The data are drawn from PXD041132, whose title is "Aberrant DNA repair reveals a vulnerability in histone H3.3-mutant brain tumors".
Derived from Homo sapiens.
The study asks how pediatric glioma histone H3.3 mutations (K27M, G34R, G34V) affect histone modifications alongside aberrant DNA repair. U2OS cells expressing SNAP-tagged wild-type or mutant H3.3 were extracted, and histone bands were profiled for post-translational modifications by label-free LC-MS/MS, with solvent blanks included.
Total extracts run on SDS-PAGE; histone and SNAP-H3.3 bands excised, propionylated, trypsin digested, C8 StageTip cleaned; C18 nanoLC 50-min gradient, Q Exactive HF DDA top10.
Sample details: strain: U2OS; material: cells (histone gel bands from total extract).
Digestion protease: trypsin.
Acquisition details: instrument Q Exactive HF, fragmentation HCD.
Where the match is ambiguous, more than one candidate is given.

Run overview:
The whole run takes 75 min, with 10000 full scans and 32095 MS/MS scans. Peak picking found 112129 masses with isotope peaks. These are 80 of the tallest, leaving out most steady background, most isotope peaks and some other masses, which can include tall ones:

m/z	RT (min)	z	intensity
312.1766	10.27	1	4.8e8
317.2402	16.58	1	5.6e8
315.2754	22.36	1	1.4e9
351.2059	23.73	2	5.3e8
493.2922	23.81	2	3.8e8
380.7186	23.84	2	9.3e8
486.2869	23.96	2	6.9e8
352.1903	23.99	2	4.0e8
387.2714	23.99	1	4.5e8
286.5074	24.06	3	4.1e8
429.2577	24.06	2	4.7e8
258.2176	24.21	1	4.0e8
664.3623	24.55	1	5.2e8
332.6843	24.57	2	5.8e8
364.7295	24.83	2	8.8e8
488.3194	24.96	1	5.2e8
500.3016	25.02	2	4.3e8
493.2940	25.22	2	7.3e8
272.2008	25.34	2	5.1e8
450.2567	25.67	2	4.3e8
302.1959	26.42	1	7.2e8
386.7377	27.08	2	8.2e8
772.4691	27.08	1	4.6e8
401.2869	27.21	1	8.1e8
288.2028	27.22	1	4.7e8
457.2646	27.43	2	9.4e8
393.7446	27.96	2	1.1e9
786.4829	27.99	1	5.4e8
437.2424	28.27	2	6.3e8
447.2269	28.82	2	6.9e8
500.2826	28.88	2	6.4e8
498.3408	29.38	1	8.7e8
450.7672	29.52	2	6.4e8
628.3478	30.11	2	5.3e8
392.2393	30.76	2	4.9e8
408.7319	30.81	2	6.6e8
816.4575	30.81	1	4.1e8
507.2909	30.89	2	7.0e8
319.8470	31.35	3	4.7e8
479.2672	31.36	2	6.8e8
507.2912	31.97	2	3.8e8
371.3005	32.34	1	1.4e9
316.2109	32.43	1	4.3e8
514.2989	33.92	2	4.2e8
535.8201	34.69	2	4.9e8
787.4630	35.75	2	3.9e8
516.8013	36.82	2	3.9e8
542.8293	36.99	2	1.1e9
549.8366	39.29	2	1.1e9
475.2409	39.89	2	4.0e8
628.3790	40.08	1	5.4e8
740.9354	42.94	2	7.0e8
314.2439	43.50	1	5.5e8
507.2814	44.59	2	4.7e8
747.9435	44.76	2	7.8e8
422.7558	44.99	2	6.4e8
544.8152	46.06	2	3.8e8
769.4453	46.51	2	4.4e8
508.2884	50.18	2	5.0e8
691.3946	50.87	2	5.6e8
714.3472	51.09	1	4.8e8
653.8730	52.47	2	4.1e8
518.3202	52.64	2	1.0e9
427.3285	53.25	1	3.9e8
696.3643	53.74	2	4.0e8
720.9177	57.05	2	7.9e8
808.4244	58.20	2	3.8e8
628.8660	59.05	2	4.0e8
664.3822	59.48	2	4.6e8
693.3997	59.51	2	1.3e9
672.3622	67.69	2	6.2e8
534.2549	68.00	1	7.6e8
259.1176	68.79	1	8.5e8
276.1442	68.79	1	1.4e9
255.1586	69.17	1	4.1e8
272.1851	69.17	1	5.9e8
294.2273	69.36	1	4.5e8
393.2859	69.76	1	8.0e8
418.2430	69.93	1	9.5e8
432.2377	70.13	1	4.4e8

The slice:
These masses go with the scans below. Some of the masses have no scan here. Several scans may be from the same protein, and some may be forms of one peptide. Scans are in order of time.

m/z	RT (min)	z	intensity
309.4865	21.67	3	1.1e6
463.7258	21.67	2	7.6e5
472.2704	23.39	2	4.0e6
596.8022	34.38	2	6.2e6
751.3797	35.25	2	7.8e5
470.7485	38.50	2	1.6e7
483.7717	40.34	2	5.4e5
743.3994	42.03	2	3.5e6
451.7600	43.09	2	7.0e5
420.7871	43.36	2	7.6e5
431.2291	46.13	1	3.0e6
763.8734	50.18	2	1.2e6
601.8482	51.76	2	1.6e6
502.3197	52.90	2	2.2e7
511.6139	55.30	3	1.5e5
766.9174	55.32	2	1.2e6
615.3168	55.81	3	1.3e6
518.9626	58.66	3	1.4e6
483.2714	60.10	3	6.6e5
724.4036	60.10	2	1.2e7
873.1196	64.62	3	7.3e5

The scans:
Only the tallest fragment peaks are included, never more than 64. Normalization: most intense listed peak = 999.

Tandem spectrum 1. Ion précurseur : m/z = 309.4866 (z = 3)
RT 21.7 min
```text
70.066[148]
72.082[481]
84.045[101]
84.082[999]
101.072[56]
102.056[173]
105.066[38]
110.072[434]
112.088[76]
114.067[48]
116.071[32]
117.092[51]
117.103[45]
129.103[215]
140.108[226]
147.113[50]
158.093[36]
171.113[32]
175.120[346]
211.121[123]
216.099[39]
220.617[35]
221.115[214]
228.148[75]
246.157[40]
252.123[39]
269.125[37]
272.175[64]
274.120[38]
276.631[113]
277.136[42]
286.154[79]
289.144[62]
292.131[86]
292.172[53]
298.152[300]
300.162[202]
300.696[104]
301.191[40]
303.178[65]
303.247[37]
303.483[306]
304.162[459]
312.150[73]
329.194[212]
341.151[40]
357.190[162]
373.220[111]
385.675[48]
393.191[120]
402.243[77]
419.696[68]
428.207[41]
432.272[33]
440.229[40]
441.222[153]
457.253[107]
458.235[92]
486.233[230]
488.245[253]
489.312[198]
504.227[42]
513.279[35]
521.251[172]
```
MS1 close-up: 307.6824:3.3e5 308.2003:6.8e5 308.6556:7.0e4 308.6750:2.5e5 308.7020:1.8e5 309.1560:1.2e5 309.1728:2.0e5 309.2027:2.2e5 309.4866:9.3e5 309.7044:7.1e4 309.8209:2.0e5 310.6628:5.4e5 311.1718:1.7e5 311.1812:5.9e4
Best hit: AREEHER (99%)
Protein: Hsc70-interacting protein (ST13, P50502)
Identified fragments: [(304.162, "y2"), (110.072, "imm H"), (175.120, "y1"), (303.483, "precursor-H2O^3"), (486.233, "b4"), (221.115, "y3^2"), (329.194, "a3"), (102.056, "imm E"), (357.190, "b3"), (441.222, "y3"), (211.121, "b2-NH3"), (276.631, "y4-H2O^2"), (84.045, "imm E-H2O"), (458.235, "a4"), (286.154, "y2-H2O"), (112.088, "imm R-NH3"), (228.148, "b2"), (312.150, "b5^2"), (419.696, "y6-NH3^2"), (428.207, "y6^2"), (341.151, "y5-H2O^2"), (158.093, "y1-NH3")]

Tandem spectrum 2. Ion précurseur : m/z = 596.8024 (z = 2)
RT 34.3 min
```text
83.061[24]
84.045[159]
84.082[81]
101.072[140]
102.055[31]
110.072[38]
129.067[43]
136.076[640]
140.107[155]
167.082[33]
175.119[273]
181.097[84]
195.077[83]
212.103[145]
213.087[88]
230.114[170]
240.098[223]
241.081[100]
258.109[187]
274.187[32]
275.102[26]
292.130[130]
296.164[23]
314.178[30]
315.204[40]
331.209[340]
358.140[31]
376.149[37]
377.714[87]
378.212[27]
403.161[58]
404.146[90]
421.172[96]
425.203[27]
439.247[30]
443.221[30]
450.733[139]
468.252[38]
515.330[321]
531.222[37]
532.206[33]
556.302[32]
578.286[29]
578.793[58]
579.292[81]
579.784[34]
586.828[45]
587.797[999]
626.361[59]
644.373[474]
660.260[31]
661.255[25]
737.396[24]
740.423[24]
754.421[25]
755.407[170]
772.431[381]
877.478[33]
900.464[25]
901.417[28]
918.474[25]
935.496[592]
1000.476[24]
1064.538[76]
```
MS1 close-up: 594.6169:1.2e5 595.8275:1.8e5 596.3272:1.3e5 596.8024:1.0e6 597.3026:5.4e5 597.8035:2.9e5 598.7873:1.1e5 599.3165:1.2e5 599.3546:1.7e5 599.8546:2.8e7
Best hit: QEYQEK(+56.03)GVR (90%)
Protein: Actin-related protein 2 (ACTR2, P61160)
Identified fragments: [(587.797, "precursor-H2O^2"), (136.076, "imm Y"), (935.496, "y7"), (644.373, "y5"), (772.431, "y6"), (331.209, "y3"), (515.330, "y4"), (175.119, "y1"), (240.098, "b2-H2O"), (258.109, "b2"), (230.114, "a2"), (755.407, "y6-NH3"), (84.045, "imm E-H2O"), (101.072, "a1"), (292.130, "internal-YQ"), (241.081, "b2-NH3"), (421.172, "b3"), (404.146, "b3-NH3"), (377.714, "y6-H2O^2"), (1064.538, "y8"), (626.361, "y5-H2O"), (403.161, "b3-H2O"), (468.252, "y7^2"), (531.222, "b4-H2O"), (532.206, "b4-NH3"), (274.187, "y2"), (102.055, "imm E"), (660.260, "b5-H2O"), (918.474, "y7-NH3"), (754.421, "y6-H2O"), (1000.476, "b8-H2O")]

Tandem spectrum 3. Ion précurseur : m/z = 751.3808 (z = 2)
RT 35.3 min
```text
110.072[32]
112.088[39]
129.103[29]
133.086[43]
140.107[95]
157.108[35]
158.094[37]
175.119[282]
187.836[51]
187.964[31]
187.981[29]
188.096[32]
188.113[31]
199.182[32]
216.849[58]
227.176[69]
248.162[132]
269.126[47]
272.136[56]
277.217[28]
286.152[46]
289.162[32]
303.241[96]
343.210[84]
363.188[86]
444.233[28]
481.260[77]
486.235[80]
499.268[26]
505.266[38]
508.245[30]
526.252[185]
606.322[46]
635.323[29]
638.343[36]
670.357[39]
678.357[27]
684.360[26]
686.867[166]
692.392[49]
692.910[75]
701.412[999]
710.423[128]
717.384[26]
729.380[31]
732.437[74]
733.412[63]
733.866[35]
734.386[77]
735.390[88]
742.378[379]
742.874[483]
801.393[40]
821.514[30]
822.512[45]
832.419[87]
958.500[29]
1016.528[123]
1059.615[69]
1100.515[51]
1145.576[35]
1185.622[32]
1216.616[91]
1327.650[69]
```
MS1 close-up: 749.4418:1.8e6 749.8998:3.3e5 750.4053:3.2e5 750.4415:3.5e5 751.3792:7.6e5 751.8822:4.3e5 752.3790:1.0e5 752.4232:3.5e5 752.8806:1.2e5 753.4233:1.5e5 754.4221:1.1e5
Best hit: ERAEK(+56.03)MGQNLNR (90%)
Protein: Scaffold protein ILK (ILK, Q13418)
Identified fragments: [(742.874, "precursor-NH3^2"), (742.378, "precursor-H2O^2"), (175.119, "y1"), (686.867, "y11^2"), (1016.528, "y8"), (1216.616, "y10"), (832.419, "y7"), (486.235, "b4"), (1327.650, "b11"), (272.136, "y2-NH3"), (1100.515, "b9"), (269.126, "b2-NH3"), (286.152, "b2"), (801.393, "b6"), (112.088, "imm R-NH3"), (670.357, "b5"), (158.094, "y1-NH3"), (157.108, "y1-H2O"), (1145.576, "y9"), (289.162, "y2"), (678.357, "y11-NH3^2"), (499.268, "y4-NH3")]

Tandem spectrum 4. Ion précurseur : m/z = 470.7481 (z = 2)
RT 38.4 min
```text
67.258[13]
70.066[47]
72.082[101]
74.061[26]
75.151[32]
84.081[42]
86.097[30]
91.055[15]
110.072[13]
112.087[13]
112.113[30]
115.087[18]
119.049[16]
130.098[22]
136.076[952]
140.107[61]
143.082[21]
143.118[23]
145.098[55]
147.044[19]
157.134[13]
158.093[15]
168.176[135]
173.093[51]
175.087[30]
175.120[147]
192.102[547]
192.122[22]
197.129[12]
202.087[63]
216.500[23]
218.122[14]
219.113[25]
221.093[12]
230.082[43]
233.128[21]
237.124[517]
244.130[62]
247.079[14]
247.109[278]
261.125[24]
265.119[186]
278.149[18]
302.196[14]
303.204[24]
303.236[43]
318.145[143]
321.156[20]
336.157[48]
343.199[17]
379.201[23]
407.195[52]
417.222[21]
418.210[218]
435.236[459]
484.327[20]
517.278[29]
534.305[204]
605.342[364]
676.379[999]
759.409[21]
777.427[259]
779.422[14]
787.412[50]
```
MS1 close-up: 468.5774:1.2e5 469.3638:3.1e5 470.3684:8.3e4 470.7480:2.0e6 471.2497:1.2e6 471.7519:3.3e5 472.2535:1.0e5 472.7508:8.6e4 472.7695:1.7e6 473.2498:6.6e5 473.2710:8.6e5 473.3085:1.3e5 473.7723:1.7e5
Best hit: YTAAVPYR (99%)
Protein: 7-dehydrocholesterol reductase (DHCR7, Q9UBM7)
Identified fragments: [(676.379, "y6"), (136.076, "imm Y"), (237.124, "a2"), (435.236, "y3"), (605.342, "y5"), (247.109, "b2-H2O"), (777.427, "y7"), (418.210, "y3-NH3"), (534.305, "y4"), (265.119, "b2"), (175.120, "y1"), (318.145, "b3-H2O"), (72.082, "imm V"), (244.130, "internal-TAA"), (145.098, "internal-TA-CO"), (407.195, "b4"), (173.093, "internal-TA"), (336.157, "b3"), (70.066, "imm P"), (517.278, "y4-NH3"), (74.061, "imm T"), (261.125, "internal-PY"), (379.201, "a4"), (233.128, "internal-PY-CO"), (143.082, "internal-AA"), (321.156, "y2-NH3"), (115.087, "internal-AA-CO"), (343.199, "internal-TAAV"), (158.093, "y1-NH3"), (112.087, "imm R-NH3"), (197.129, "internal-VP")]

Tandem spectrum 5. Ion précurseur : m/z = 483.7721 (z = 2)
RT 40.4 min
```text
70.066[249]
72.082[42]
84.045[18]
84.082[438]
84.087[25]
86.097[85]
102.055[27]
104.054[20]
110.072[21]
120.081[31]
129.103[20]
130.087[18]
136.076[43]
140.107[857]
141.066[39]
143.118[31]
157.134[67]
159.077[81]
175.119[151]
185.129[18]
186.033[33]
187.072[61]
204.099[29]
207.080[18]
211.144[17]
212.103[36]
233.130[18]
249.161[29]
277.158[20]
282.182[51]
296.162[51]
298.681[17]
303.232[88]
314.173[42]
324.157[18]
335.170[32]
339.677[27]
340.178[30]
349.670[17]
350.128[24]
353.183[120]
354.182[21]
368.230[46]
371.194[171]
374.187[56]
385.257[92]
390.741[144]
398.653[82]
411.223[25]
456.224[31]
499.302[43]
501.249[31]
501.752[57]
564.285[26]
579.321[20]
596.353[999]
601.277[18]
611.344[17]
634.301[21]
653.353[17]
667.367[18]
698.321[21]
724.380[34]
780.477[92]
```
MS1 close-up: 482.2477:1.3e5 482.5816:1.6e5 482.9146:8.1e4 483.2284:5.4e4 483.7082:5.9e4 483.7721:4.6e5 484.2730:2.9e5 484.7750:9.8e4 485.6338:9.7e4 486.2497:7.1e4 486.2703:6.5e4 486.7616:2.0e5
Best hit: GEK(+56.03)PNPLR (90%)
Protein: Platelet-activating factor acetylhydrolase IB subunit alpha2 (PAFAH1B2, P68402)
Identified fragments: [(596.353, "y5"), (70.066, "imm P"), (371.194, "b3"), (175.119, "y1"), (390.741, "y6^2"), (353.183, "b3-H2O"), (780.477, "y6"), (385.257, "y3"), (86.097, "imm L/I"), (159.077, "a2"), (187.072, "b2"), (296.162, "internal-EK(+56.03)-H2O"), (282.182, "internal-K(+56.03)P"), (368.230, "y3-NH3"), (499.302, "y4"), (314.173, "internal-EK(+56.03)"), (212.103, "internal-PN"), (340.178, "b6^2"), (102.055, "imm E"), (564.285, "b5-H2O"), (411.223, "internal-EK(+56.03)P"), (579.321, "y5-NH3"), (84.045, "imm E-H2O"), (298.681, "y5^2"), (211.144, "internal-PL")]

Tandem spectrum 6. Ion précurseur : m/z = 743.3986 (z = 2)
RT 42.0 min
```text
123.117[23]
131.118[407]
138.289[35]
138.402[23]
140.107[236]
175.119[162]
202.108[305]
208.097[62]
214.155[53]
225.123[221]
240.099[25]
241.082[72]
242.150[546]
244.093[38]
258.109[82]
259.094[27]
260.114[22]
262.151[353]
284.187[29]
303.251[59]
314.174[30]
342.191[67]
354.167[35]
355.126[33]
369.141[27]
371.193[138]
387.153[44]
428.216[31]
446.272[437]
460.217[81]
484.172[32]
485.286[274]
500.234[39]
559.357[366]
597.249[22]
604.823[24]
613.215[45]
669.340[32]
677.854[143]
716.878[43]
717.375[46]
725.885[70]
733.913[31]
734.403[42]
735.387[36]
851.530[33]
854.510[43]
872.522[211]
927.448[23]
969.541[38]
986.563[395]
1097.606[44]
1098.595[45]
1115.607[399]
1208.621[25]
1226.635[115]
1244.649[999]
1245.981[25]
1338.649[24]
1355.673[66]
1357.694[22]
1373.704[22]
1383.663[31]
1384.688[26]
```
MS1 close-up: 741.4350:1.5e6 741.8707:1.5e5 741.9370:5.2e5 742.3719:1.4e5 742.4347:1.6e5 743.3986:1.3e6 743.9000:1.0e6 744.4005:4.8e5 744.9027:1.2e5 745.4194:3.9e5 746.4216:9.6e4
Best hit: LQEENEK(+56.03)LK(+56.03)SR (90%)
Protein: Leucine zipper transcription factor-like protein 1 (LZTFL1, Q9NQ48)
Identified fragments: [(1244.649, "y9"), (242.150, "b2"), (446.272, "y3"), (1115.607, "y8"), (986.563, "y7"), (559.357, "y4"), (262.151, "y2"), (225.123, "b2-NH3"), (872.522, "y6"), (175.119, "y1"), (677.854, "y10-H2O^2"), (371.193, "b3"), (1226.635, "y9-H2O"), (258.109, "internal-QE"), (241.082, "internal-EE-H2O"), (1355.673, "y10-NH3"), (214.155, "a2"), (1097.606, "y8-H2O"), (387.153, "internal-QEE"), (854.510, "y6-H2O"), (500.234, "b4"), (244.093, "internal-EN"), (969.541, "y7-NH3"), (354.167, "b3-NH3"), (428.216, "internal-NEK(+56.03)"), (314.174, "internal-EK(+56.03)"), (369.141, "internal-QEE-H2O"), (259.094, "internal-EE"), (240.099, "internal-QE-H2O"), (927.448, "b7"), (597.249, "b5-NH3")]

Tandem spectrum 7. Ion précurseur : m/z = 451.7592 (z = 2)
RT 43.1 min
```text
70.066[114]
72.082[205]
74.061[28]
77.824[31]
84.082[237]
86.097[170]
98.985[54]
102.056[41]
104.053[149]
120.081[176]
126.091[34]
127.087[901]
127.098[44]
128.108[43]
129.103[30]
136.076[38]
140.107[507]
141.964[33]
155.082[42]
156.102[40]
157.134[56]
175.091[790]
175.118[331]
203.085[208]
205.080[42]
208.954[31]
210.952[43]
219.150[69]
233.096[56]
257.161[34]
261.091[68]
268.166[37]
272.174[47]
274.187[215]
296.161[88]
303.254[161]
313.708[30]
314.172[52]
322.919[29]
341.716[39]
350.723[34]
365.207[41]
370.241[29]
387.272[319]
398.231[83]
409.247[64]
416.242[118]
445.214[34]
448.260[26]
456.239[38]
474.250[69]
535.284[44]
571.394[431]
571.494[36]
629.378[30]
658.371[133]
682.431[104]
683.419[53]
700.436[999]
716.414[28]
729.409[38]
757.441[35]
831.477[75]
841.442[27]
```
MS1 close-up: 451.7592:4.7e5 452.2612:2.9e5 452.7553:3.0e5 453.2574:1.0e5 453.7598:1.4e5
Best hit: AMEK(+56.03)LVR (90%)
Protein: Probable proline--tRNA ligase, mitochondrial (PARS2, Q7L3T8)
Identified fragments: [(700.436, "y5"), (175.091, "a2"), (571.394, "y4"), (175.118, "y1"), (387.272, "y3"), (274.187, "y2"), (203.085, "b2"), (72.082, "imm V"), (86.097, "imm L/I"), (104.053, "imm M"), (416.242, "y6^2"), (682.431, "y5-H2O"), (296.161, "internal-EK(+56.03)-H2O"), (831.477, "y6"), (261.091, "internal-ME"), (233.096, "internal-ME-CO"), (314.172, "internal-EK(+56.03)"), (102.056, "imm E"), (341.716, "y5-H2O^2"), (350.723, "y5^2"), (445.214, "internal-MEK(+56.03)"), (257.161, "y2-NH3"), (370.241, "y3-NH3")]

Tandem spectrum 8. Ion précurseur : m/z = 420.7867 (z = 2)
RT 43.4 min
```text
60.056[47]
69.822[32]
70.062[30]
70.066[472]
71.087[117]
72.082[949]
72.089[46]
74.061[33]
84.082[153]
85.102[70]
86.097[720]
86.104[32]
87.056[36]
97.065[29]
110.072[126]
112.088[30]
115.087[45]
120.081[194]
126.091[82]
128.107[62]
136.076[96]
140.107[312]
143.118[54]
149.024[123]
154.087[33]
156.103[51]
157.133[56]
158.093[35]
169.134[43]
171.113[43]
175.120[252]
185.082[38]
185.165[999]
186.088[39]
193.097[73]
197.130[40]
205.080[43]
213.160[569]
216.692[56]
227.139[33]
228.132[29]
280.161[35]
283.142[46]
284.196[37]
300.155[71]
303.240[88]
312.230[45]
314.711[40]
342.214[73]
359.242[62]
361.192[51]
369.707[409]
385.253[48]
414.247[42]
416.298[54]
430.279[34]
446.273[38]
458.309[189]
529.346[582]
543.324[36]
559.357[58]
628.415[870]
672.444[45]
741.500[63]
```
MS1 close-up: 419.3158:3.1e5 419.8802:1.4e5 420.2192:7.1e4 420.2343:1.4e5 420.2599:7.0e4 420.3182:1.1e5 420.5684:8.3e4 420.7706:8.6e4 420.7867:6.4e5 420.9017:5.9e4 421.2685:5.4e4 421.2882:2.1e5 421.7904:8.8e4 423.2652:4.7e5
Best hit: VLVAVK(+56.03)R (90%)
Protein: Electron transfer flavoprotein subunit beta (ETFB, P38117)
Identified fragments: [(185.165, "a2"), (72.082, "imm V"), (628.415, "y5"), (86.097, "imm L/I"), (529.346, "y4"), (213.160, "b2"), (175.120, "y1"), (458.309, "y3"), (342.214, "y2-NH3"), (741.500, "y6"), (359.242, "y2"), (143.118, "internal-VA-CO"), (312.230, "b3"), (171.113, "internal-VA"), (314.711, "y5^2"), (284.196, "internal-VK(+56.03)"), (158.093, "y1-NH3"), (112.088, "imm R-NH3")]

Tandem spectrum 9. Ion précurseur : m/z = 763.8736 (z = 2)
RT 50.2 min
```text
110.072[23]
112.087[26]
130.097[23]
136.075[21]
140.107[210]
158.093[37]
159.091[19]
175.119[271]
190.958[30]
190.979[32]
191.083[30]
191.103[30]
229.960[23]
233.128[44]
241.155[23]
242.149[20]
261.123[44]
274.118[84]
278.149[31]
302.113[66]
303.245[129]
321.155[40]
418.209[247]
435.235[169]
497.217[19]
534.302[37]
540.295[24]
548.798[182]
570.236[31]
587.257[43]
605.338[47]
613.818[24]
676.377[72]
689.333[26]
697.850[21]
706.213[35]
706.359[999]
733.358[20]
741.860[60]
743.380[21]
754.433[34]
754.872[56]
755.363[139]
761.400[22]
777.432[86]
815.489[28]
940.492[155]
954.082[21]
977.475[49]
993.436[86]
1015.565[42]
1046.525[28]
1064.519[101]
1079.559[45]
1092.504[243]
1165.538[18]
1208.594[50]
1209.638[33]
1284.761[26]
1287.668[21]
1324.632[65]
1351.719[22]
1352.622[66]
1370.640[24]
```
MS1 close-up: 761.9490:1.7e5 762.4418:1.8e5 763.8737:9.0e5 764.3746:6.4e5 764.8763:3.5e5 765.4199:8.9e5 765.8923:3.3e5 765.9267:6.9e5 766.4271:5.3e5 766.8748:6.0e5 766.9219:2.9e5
Relative to scan 4, the neutral mass is about 586.25 Da heavier. Recurring here: scan 4's y1, y3, y4, y5, y6 and y7. Moved by the same mass: scan 4's b4 to 993.436 (b8 here).
Best hit: DWERYTAAVPYR (99%)
Protein: 7-dehydrocholesterol reductase (DHCR7, Q9UBM7)
Identified fragments: [(706.359, "y11^2"), (175.119, "y1"), (418.209, "y3-NH3"), (1092.504, "b9"), (548.798, "y9^2"), (435.235, "y3"), (940.492, "y8"), (755.363, "precursor-NH3^2"), (1064.519, "a9"), (993.436, "b8"), (777.432, "y7"), (274.118, "a2"), (676.377, "y6"), (1352.622, "b11"), (302.113, "b2"), (1324.632, "a11"), (754.872, "precursor-H2O^2"), (1208.594, "y10-NH3"), (605.338, "y5"), (1079.559, "y9-NH3"), (233.128, "internal-PY-CO"), (261.123, "internal-PY"), (587.257, "b4"), (321.155, "y2-NH3"), (534.302, "y4"), (158.093, "y1-NH3"), (570.236, "b4-NH3"), (112.087, "imm R-NH3"), (697.850, "y11-NH3^2"), (136.075, "imm Y"), (242.149, "internal-AAV"), (497.217, "b8^2"), (159.091, "imm W")]

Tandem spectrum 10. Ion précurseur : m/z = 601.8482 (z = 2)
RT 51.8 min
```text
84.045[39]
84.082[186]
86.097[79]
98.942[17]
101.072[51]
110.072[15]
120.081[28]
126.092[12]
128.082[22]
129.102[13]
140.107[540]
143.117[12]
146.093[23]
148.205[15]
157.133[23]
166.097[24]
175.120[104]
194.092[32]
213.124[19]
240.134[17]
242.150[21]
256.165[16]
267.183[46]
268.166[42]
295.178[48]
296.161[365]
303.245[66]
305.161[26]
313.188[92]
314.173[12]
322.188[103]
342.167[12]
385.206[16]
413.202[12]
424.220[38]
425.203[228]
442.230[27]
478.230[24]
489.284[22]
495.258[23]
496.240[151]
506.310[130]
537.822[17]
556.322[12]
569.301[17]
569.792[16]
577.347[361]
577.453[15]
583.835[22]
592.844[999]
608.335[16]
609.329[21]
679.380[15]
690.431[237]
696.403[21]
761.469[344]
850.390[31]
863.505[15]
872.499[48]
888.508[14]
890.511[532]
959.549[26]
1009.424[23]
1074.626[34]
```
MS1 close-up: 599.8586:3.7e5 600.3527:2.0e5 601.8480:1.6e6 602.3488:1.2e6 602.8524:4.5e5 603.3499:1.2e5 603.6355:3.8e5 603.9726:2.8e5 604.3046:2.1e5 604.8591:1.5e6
Best hit: QK(+56.03)EALAK(+56.03)FR (90%)
Protein: SEC14-like protein 2 (SEC14L2, O76054)
Identified fragments: [(592.844, "precursor-H2O^2"), (890.511, "y7"), (296.161, "b2-NH3"), (577.347, "y4"), (761.469, "y6"), (690.431, "y5"), (425.203, "b3-NH3"), (496.240, "b4-NH3"), (506.310, "y3"), (175.120, "y1"), (322.188, "y2"), (313.188, "b2"), (86.097, "imm L/I"), (101.072, "a1"), (872.499, "y7-H2O"), (295.178, "b2-H2O"), (84.045, "imm E-H2O"), (424.220, "b3-H2O"), (1074.626, "y8"), (120.081, "imm F"), (442.230, "b3"), (305.161, "y2-NH3"), (495.258, "b4-H2O"), (489.284, "y3-NH3"), (609.329, "b5-NH3"), (537.822, "y8^2"), (256.165, "internal-AK(+56.03)"), (608.335, "b5-H2O"), (385.206, "internal-K(+56.03)EA"), (679.380, "b6-H2O"), (863.505, "b7-H2O"), (314.173, "internal-K(+56.03)E")]

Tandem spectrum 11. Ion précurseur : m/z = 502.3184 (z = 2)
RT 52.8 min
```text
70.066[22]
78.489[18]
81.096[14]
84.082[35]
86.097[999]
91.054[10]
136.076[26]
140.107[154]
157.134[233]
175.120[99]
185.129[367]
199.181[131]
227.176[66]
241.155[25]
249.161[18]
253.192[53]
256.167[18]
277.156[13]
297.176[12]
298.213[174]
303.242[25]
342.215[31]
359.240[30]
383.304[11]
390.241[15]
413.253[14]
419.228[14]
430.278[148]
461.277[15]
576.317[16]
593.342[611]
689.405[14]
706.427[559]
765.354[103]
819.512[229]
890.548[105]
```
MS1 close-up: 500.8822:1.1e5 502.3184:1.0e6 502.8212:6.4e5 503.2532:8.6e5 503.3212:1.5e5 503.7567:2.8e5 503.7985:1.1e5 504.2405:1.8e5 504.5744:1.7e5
Best hit: LAILYAK(+56.03)R (90%)
Protein: Hsc70-interacting protein (ST13, P50502) (or a close relative)
Identified fragments: [(86.097, "imm L/I"), (593.342, "y4"), (706.427, "y5"), (185.129, "b2"), (157.134, "a2"), (819.512, "y6"), (298.213, "b3"), (430.278, "y3"), (199.181, "internal-IL-CO"), (890.548, "y7"), (175.120, "y1"), (227.176, "internal-IL"), (342.215, "y2-NH3"), (359.240, "y2"), (136.076, "imm Y"), (249.161, "internal-LY-CO"), (256.167, "internal-AK(+56.03)"), (576.317, "y4-NH3"), (390.241, "internal-ILY"), (461.277, "internal-AILY"), (419.228, "internal-YAK(+56.03)"), (689.405, "y5-NH3"), (413.253, "y3-NH3"), (277.156, "internal-LY"), (297.176, "y4^2")]

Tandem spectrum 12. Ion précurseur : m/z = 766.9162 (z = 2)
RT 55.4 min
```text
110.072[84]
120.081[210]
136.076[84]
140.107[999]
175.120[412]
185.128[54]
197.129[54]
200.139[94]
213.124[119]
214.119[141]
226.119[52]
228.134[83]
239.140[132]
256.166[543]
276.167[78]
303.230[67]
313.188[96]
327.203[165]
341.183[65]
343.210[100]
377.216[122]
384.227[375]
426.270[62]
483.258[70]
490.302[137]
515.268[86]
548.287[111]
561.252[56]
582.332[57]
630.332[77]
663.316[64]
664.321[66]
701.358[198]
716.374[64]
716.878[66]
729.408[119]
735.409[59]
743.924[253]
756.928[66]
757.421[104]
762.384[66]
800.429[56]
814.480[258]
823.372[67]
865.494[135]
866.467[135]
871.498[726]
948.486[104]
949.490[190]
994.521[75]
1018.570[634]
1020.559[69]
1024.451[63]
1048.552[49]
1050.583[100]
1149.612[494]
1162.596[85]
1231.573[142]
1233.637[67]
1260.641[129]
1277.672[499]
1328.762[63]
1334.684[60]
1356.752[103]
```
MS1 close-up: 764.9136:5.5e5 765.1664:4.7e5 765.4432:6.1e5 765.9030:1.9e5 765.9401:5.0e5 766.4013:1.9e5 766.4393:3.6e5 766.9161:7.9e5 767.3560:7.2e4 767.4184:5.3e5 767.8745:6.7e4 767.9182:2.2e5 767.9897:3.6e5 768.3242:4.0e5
Best hit: AK(+56.03)QMFGPQVLTTR (90%)
Protein: G protein pathway suppressor 2 (GPS2, Q13227)
Identified fragments: [(871.498, "y8"), (1018.570, "y9"), (256.166, "b2"), (1277.672, "y11"), (1149.612, "y10"), (175.120, "y1"), (384.227, "b3"), (814.480, "y7"), (120.081, "imm F"), (490.302, "y4"), (239.140, "b2-NH3"), (1260.641, "y11-NH3"), (377.216, "y3"), (313.188, "internal-K(+56.03)Q"), (200.139, "internal-QV-CO"), (515.268, "b4"), (228.134, "internal-QV"), (276.167, "y2"), (630.332, "y11-H2O^2"), (226.119, "internal-PQ")]

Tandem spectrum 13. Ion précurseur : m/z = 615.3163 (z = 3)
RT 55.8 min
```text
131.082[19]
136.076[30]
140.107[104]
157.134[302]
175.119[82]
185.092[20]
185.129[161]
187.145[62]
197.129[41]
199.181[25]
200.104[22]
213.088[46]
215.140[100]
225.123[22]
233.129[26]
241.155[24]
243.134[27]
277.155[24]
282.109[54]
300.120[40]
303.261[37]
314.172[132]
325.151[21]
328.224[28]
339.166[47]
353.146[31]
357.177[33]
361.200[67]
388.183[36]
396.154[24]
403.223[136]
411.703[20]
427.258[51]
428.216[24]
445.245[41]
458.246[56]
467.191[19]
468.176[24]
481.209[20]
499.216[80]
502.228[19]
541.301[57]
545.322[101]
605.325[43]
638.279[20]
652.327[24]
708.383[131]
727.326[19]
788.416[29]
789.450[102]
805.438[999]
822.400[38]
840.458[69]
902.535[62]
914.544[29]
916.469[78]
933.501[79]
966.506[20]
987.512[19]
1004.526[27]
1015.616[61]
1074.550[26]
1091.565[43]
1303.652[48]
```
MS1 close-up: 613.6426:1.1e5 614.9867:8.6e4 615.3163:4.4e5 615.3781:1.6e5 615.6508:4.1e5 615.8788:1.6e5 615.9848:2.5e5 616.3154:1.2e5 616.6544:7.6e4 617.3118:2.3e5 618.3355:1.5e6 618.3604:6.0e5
Best hit: AIEINPDSAQPYK(+56.03)WR (90%)
Protein: Hsc70-interacting protein (ST13, P50502) (or a close relative)
Identified fragments: [(805.438, "y5"), (157.134, "a2"), (185.129, "b2"), (403.223, "y5^2"), (314.172, "b3"), (708.383, "y4"), (545.322, "y3"), (215.140, "internal-IE-CO"), (175.119, "y1"), (499.216, "internal-PDSAQ"), (933.501, "y6"), (916.469, "y6-NH3"), (361.200, "y2"), (541.301, "b5"), (282.109, "internal-PDS-H2O"), (427.258, "b4"), (1303.652, "y10"), (339.166, "internal-EIN-H2O"), (213.088, "internal-PD"), (1091.565, "y8"), (445.245, "internal-PYK(+56.03)"), (300.120, "internal-PDS"), (822.400, "b8-H2O"), (357.177, "internal-EIN"), (136.076, "imm Y"), (788.416, "y5-NH3"), (243.134, "internal-IE"), (1004.526, "y7"), (1074.550, "y8-NH3"), (652.327, "y10^2"), (225.123, "internal-IE-H2O"), (200.104, "internal-AQ"), (185.092, "internal-PD-CO"), (987.512, "y7-NH3")]

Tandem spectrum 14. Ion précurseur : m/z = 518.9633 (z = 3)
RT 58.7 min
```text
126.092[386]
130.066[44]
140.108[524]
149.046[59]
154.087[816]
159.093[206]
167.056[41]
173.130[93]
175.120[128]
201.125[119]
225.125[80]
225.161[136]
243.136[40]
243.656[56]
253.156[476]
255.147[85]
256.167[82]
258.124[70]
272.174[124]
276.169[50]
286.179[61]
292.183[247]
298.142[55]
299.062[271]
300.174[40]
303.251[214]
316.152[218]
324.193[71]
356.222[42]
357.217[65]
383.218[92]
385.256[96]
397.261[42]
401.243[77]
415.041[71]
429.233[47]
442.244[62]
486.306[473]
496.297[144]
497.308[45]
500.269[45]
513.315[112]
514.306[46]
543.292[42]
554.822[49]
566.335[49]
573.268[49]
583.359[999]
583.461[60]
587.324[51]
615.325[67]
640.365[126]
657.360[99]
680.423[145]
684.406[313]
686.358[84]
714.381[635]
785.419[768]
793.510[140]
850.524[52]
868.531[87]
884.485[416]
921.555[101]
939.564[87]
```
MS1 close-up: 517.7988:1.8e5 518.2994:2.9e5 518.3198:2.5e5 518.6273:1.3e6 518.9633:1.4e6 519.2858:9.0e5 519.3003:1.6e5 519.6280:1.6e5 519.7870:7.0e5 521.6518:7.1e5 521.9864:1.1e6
Best hit: LSDIWAK(+56.03)TPPITR at M+1 (90%)
Protein: 7-dehydrocholesterol reductase (DHCR7, Q9UBM7)
Identified fragments: [(583.359, "y5"), (486.306, "y4"), (684.406, "y6"), (292.183, "y5^2"), (316.152, "b3"), (159.093, "imm W"), (175.120, "y1"), (201.125, "b2"), (921.555, "y8-H2O"), (173.130, "a2"), (939.564, "y8"), (868.531, "y7"), (686.358, "b6"), (401.243, "a4"), (615.325, "b5"), (357.217, "internal-AK(+56.03)T"), (442.244, "internal-WAK(+56.03)"), (243.656, "y4^2"), (298.142, "b3-H2O"), (850.524, "y7-H2O"), (587.324, "a5"), (276.169, "y2"), (566.335, "y5-NH3"), (554.822, "y9-NH3^2"), (429.233, "b4"), (543.292, "internal-WAK(+56.03)T")]

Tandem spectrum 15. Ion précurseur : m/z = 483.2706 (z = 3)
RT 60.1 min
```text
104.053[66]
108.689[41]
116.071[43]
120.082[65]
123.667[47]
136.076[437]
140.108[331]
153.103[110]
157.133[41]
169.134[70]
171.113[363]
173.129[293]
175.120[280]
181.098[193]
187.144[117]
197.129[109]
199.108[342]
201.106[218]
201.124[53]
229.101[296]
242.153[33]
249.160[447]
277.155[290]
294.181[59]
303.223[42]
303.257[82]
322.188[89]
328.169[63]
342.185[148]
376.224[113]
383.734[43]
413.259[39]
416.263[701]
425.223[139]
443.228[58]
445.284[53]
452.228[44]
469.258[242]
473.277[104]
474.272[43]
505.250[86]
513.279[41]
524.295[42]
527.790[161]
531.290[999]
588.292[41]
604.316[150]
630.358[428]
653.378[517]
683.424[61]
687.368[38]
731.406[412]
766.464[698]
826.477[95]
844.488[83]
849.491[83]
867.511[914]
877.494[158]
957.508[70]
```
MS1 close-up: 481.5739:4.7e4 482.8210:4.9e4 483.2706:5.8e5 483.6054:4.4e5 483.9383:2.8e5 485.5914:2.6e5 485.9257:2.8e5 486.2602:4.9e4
Best hit: YIVPMLTVDGK(+56.03)R (90%)
Protein: Aldo-keto reductase family 1 member A1 (AKR1A1, P14550)
Identified fragments: [(531.290, "y4"), (416.263, "y3"), (249.160, "a2"), (136.076, "imm Y"), (630.358, "y5"), (731.406, "y6"), (229.101, "internal-PM"), (173.129, "internal-TV-CO"), (277.155, "b2"), (175.120, "y1"), (201.106, "internal-PM-CO"), (527.790, "y9-H2O^2"), (604.316, "b5"), (342.185, "internal-PML"), (376.224, "b3"), (197.129, "internal-VP"), (473.277, "b4"), (826.477, "y7-H2O"), (844.488, "y7"), (169.134, "internal-VP-CO"), (104.053, "imm M"), (328.169, "internal-VPM"), (445.284, "a4"), (201.124, "internal-TV"), (513.279, "y4-H2O"), (242.153, "internal-GK(+56.03)")]

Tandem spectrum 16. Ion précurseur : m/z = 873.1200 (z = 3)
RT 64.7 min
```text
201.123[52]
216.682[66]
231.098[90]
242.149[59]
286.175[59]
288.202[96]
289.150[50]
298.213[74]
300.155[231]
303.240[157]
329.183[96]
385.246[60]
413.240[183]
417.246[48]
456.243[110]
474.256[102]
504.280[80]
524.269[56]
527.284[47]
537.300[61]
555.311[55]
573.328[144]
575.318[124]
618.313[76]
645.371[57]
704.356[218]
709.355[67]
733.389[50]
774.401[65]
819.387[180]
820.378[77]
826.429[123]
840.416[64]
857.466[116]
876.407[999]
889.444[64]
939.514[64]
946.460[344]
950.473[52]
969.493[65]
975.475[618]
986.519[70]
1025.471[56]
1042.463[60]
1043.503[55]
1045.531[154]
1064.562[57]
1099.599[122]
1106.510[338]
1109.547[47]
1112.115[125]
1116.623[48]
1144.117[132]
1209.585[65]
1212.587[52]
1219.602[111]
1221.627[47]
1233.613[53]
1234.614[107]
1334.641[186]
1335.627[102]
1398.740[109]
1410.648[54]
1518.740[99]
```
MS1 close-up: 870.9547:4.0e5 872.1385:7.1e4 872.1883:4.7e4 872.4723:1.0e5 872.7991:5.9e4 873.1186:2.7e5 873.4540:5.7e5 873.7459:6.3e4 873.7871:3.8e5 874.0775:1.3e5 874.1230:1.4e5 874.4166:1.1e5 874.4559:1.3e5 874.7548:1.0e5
Best hit: STTK(+56.03)VGNIEIK(+56.03)DLMVGDEASELR (85%)
Protein: Actin-related protein 2 (ACTR2, P61160)
Identified fragments: [(876.407, "y8"), (975.475, "y9"), (1106.510, "y10"), (300.155, "internal-K(+56.03)D"), (704.356, "y6"), (1334.641, "y12"), (413.240, "internal-IK(+56.03)D"), (819.387, "y7"), (573.328, "b5"), (575.318, "y5"), (1099.599, "b10"), (857.466, "b8"), (1219.602, "y11"), (456.243, "b4-H2O"), (1398.740, "b12"), (474.256, "b4"), (1518.740, "y13"), (288.202, "y2"), (504.280, "y4"), (298.213, "internal-IK(+56.03)"), (986.519, "b9"), (969.493, "b9-NH3"), (385.246, "internal-TK(+56.03)V"), (286.175, "internal-TK(+56.03)"), (555.311, "b5-H2O"), (417.246, "y3")]

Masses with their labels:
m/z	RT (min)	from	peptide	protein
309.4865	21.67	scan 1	AREEHER	ST13
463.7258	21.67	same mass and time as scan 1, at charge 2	AREEHER	ST13
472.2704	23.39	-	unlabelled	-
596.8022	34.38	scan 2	QEYQEK(+56.03)GVR	ACTR2
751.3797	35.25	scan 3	ERAEK(+56.03)MGQNLNR	ILK
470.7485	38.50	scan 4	YTAAVPYR	DHCR7
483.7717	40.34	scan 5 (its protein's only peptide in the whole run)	GEK(+56.03)PNPLR	PAFAH1B2 (rests on one peptide)
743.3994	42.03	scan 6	LQEENEK(+56.03)LK(+56.03)SR	LZTFL1
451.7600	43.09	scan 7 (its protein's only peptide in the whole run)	AMEK(+56.03)LVR	PARS2 (rests on one peptide)
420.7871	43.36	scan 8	VLVAVK(+56.03)R	ETFB
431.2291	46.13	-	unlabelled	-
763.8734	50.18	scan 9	DWERYTAAVPYR	DHCR7
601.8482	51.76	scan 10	QK(+56.03)EALAK(+56.03)FR	SEC14L2
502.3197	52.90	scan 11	LAILYAK(+56.03)R	ST13 (or a close relative)
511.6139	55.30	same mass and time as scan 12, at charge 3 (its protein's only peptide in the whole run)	AK(+56.03)QMFGPQVLTTR	GPS2 (rests on one peptide)
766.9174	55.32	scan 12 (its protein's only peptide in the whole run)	AK(+56.03)QMFGPQVLTTR	GPS2 (rests on one peptide)
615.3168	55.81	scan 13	AIEINPDSAQPYK(+56.03)WR	ST13 (or a close relative)
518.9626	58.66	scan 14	LSDIWAK(+56.03)TPPITR at M+1	DHCR7
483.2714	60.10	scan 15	YIVPMLTVDGK(+56.03)R	AKR1A1
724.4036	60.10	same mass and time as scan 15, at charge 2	YIVPMLTVDGK(+56.03)R	AKR1A1
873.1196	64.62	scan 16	STTK(+56.03)VGNIEIK(+56.03)DLMVGDEASELR	ACTR2

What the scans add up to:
- Scans 1, 11 and 13: 3 peptides of Hsc70-interacting protein (ST13, P50502). These scans cover residues 147-154, 174-188 and 257-263 of its 369 residues. 2 of the peptides could also come from a close relative.
- Scans 2 and 16: 2 peptides of Actin-related protein 2 (ACTR2, P61160). These scans cover residues 43-65 and 376-384 of its 394 residues.
- Scans 4, 9 and 14: 3 peptides of 7-dehydrocholesterol reductase (DHCR7, Q9UBM7). These scans cover residues 82-94 and 458-469 of its 475 residues.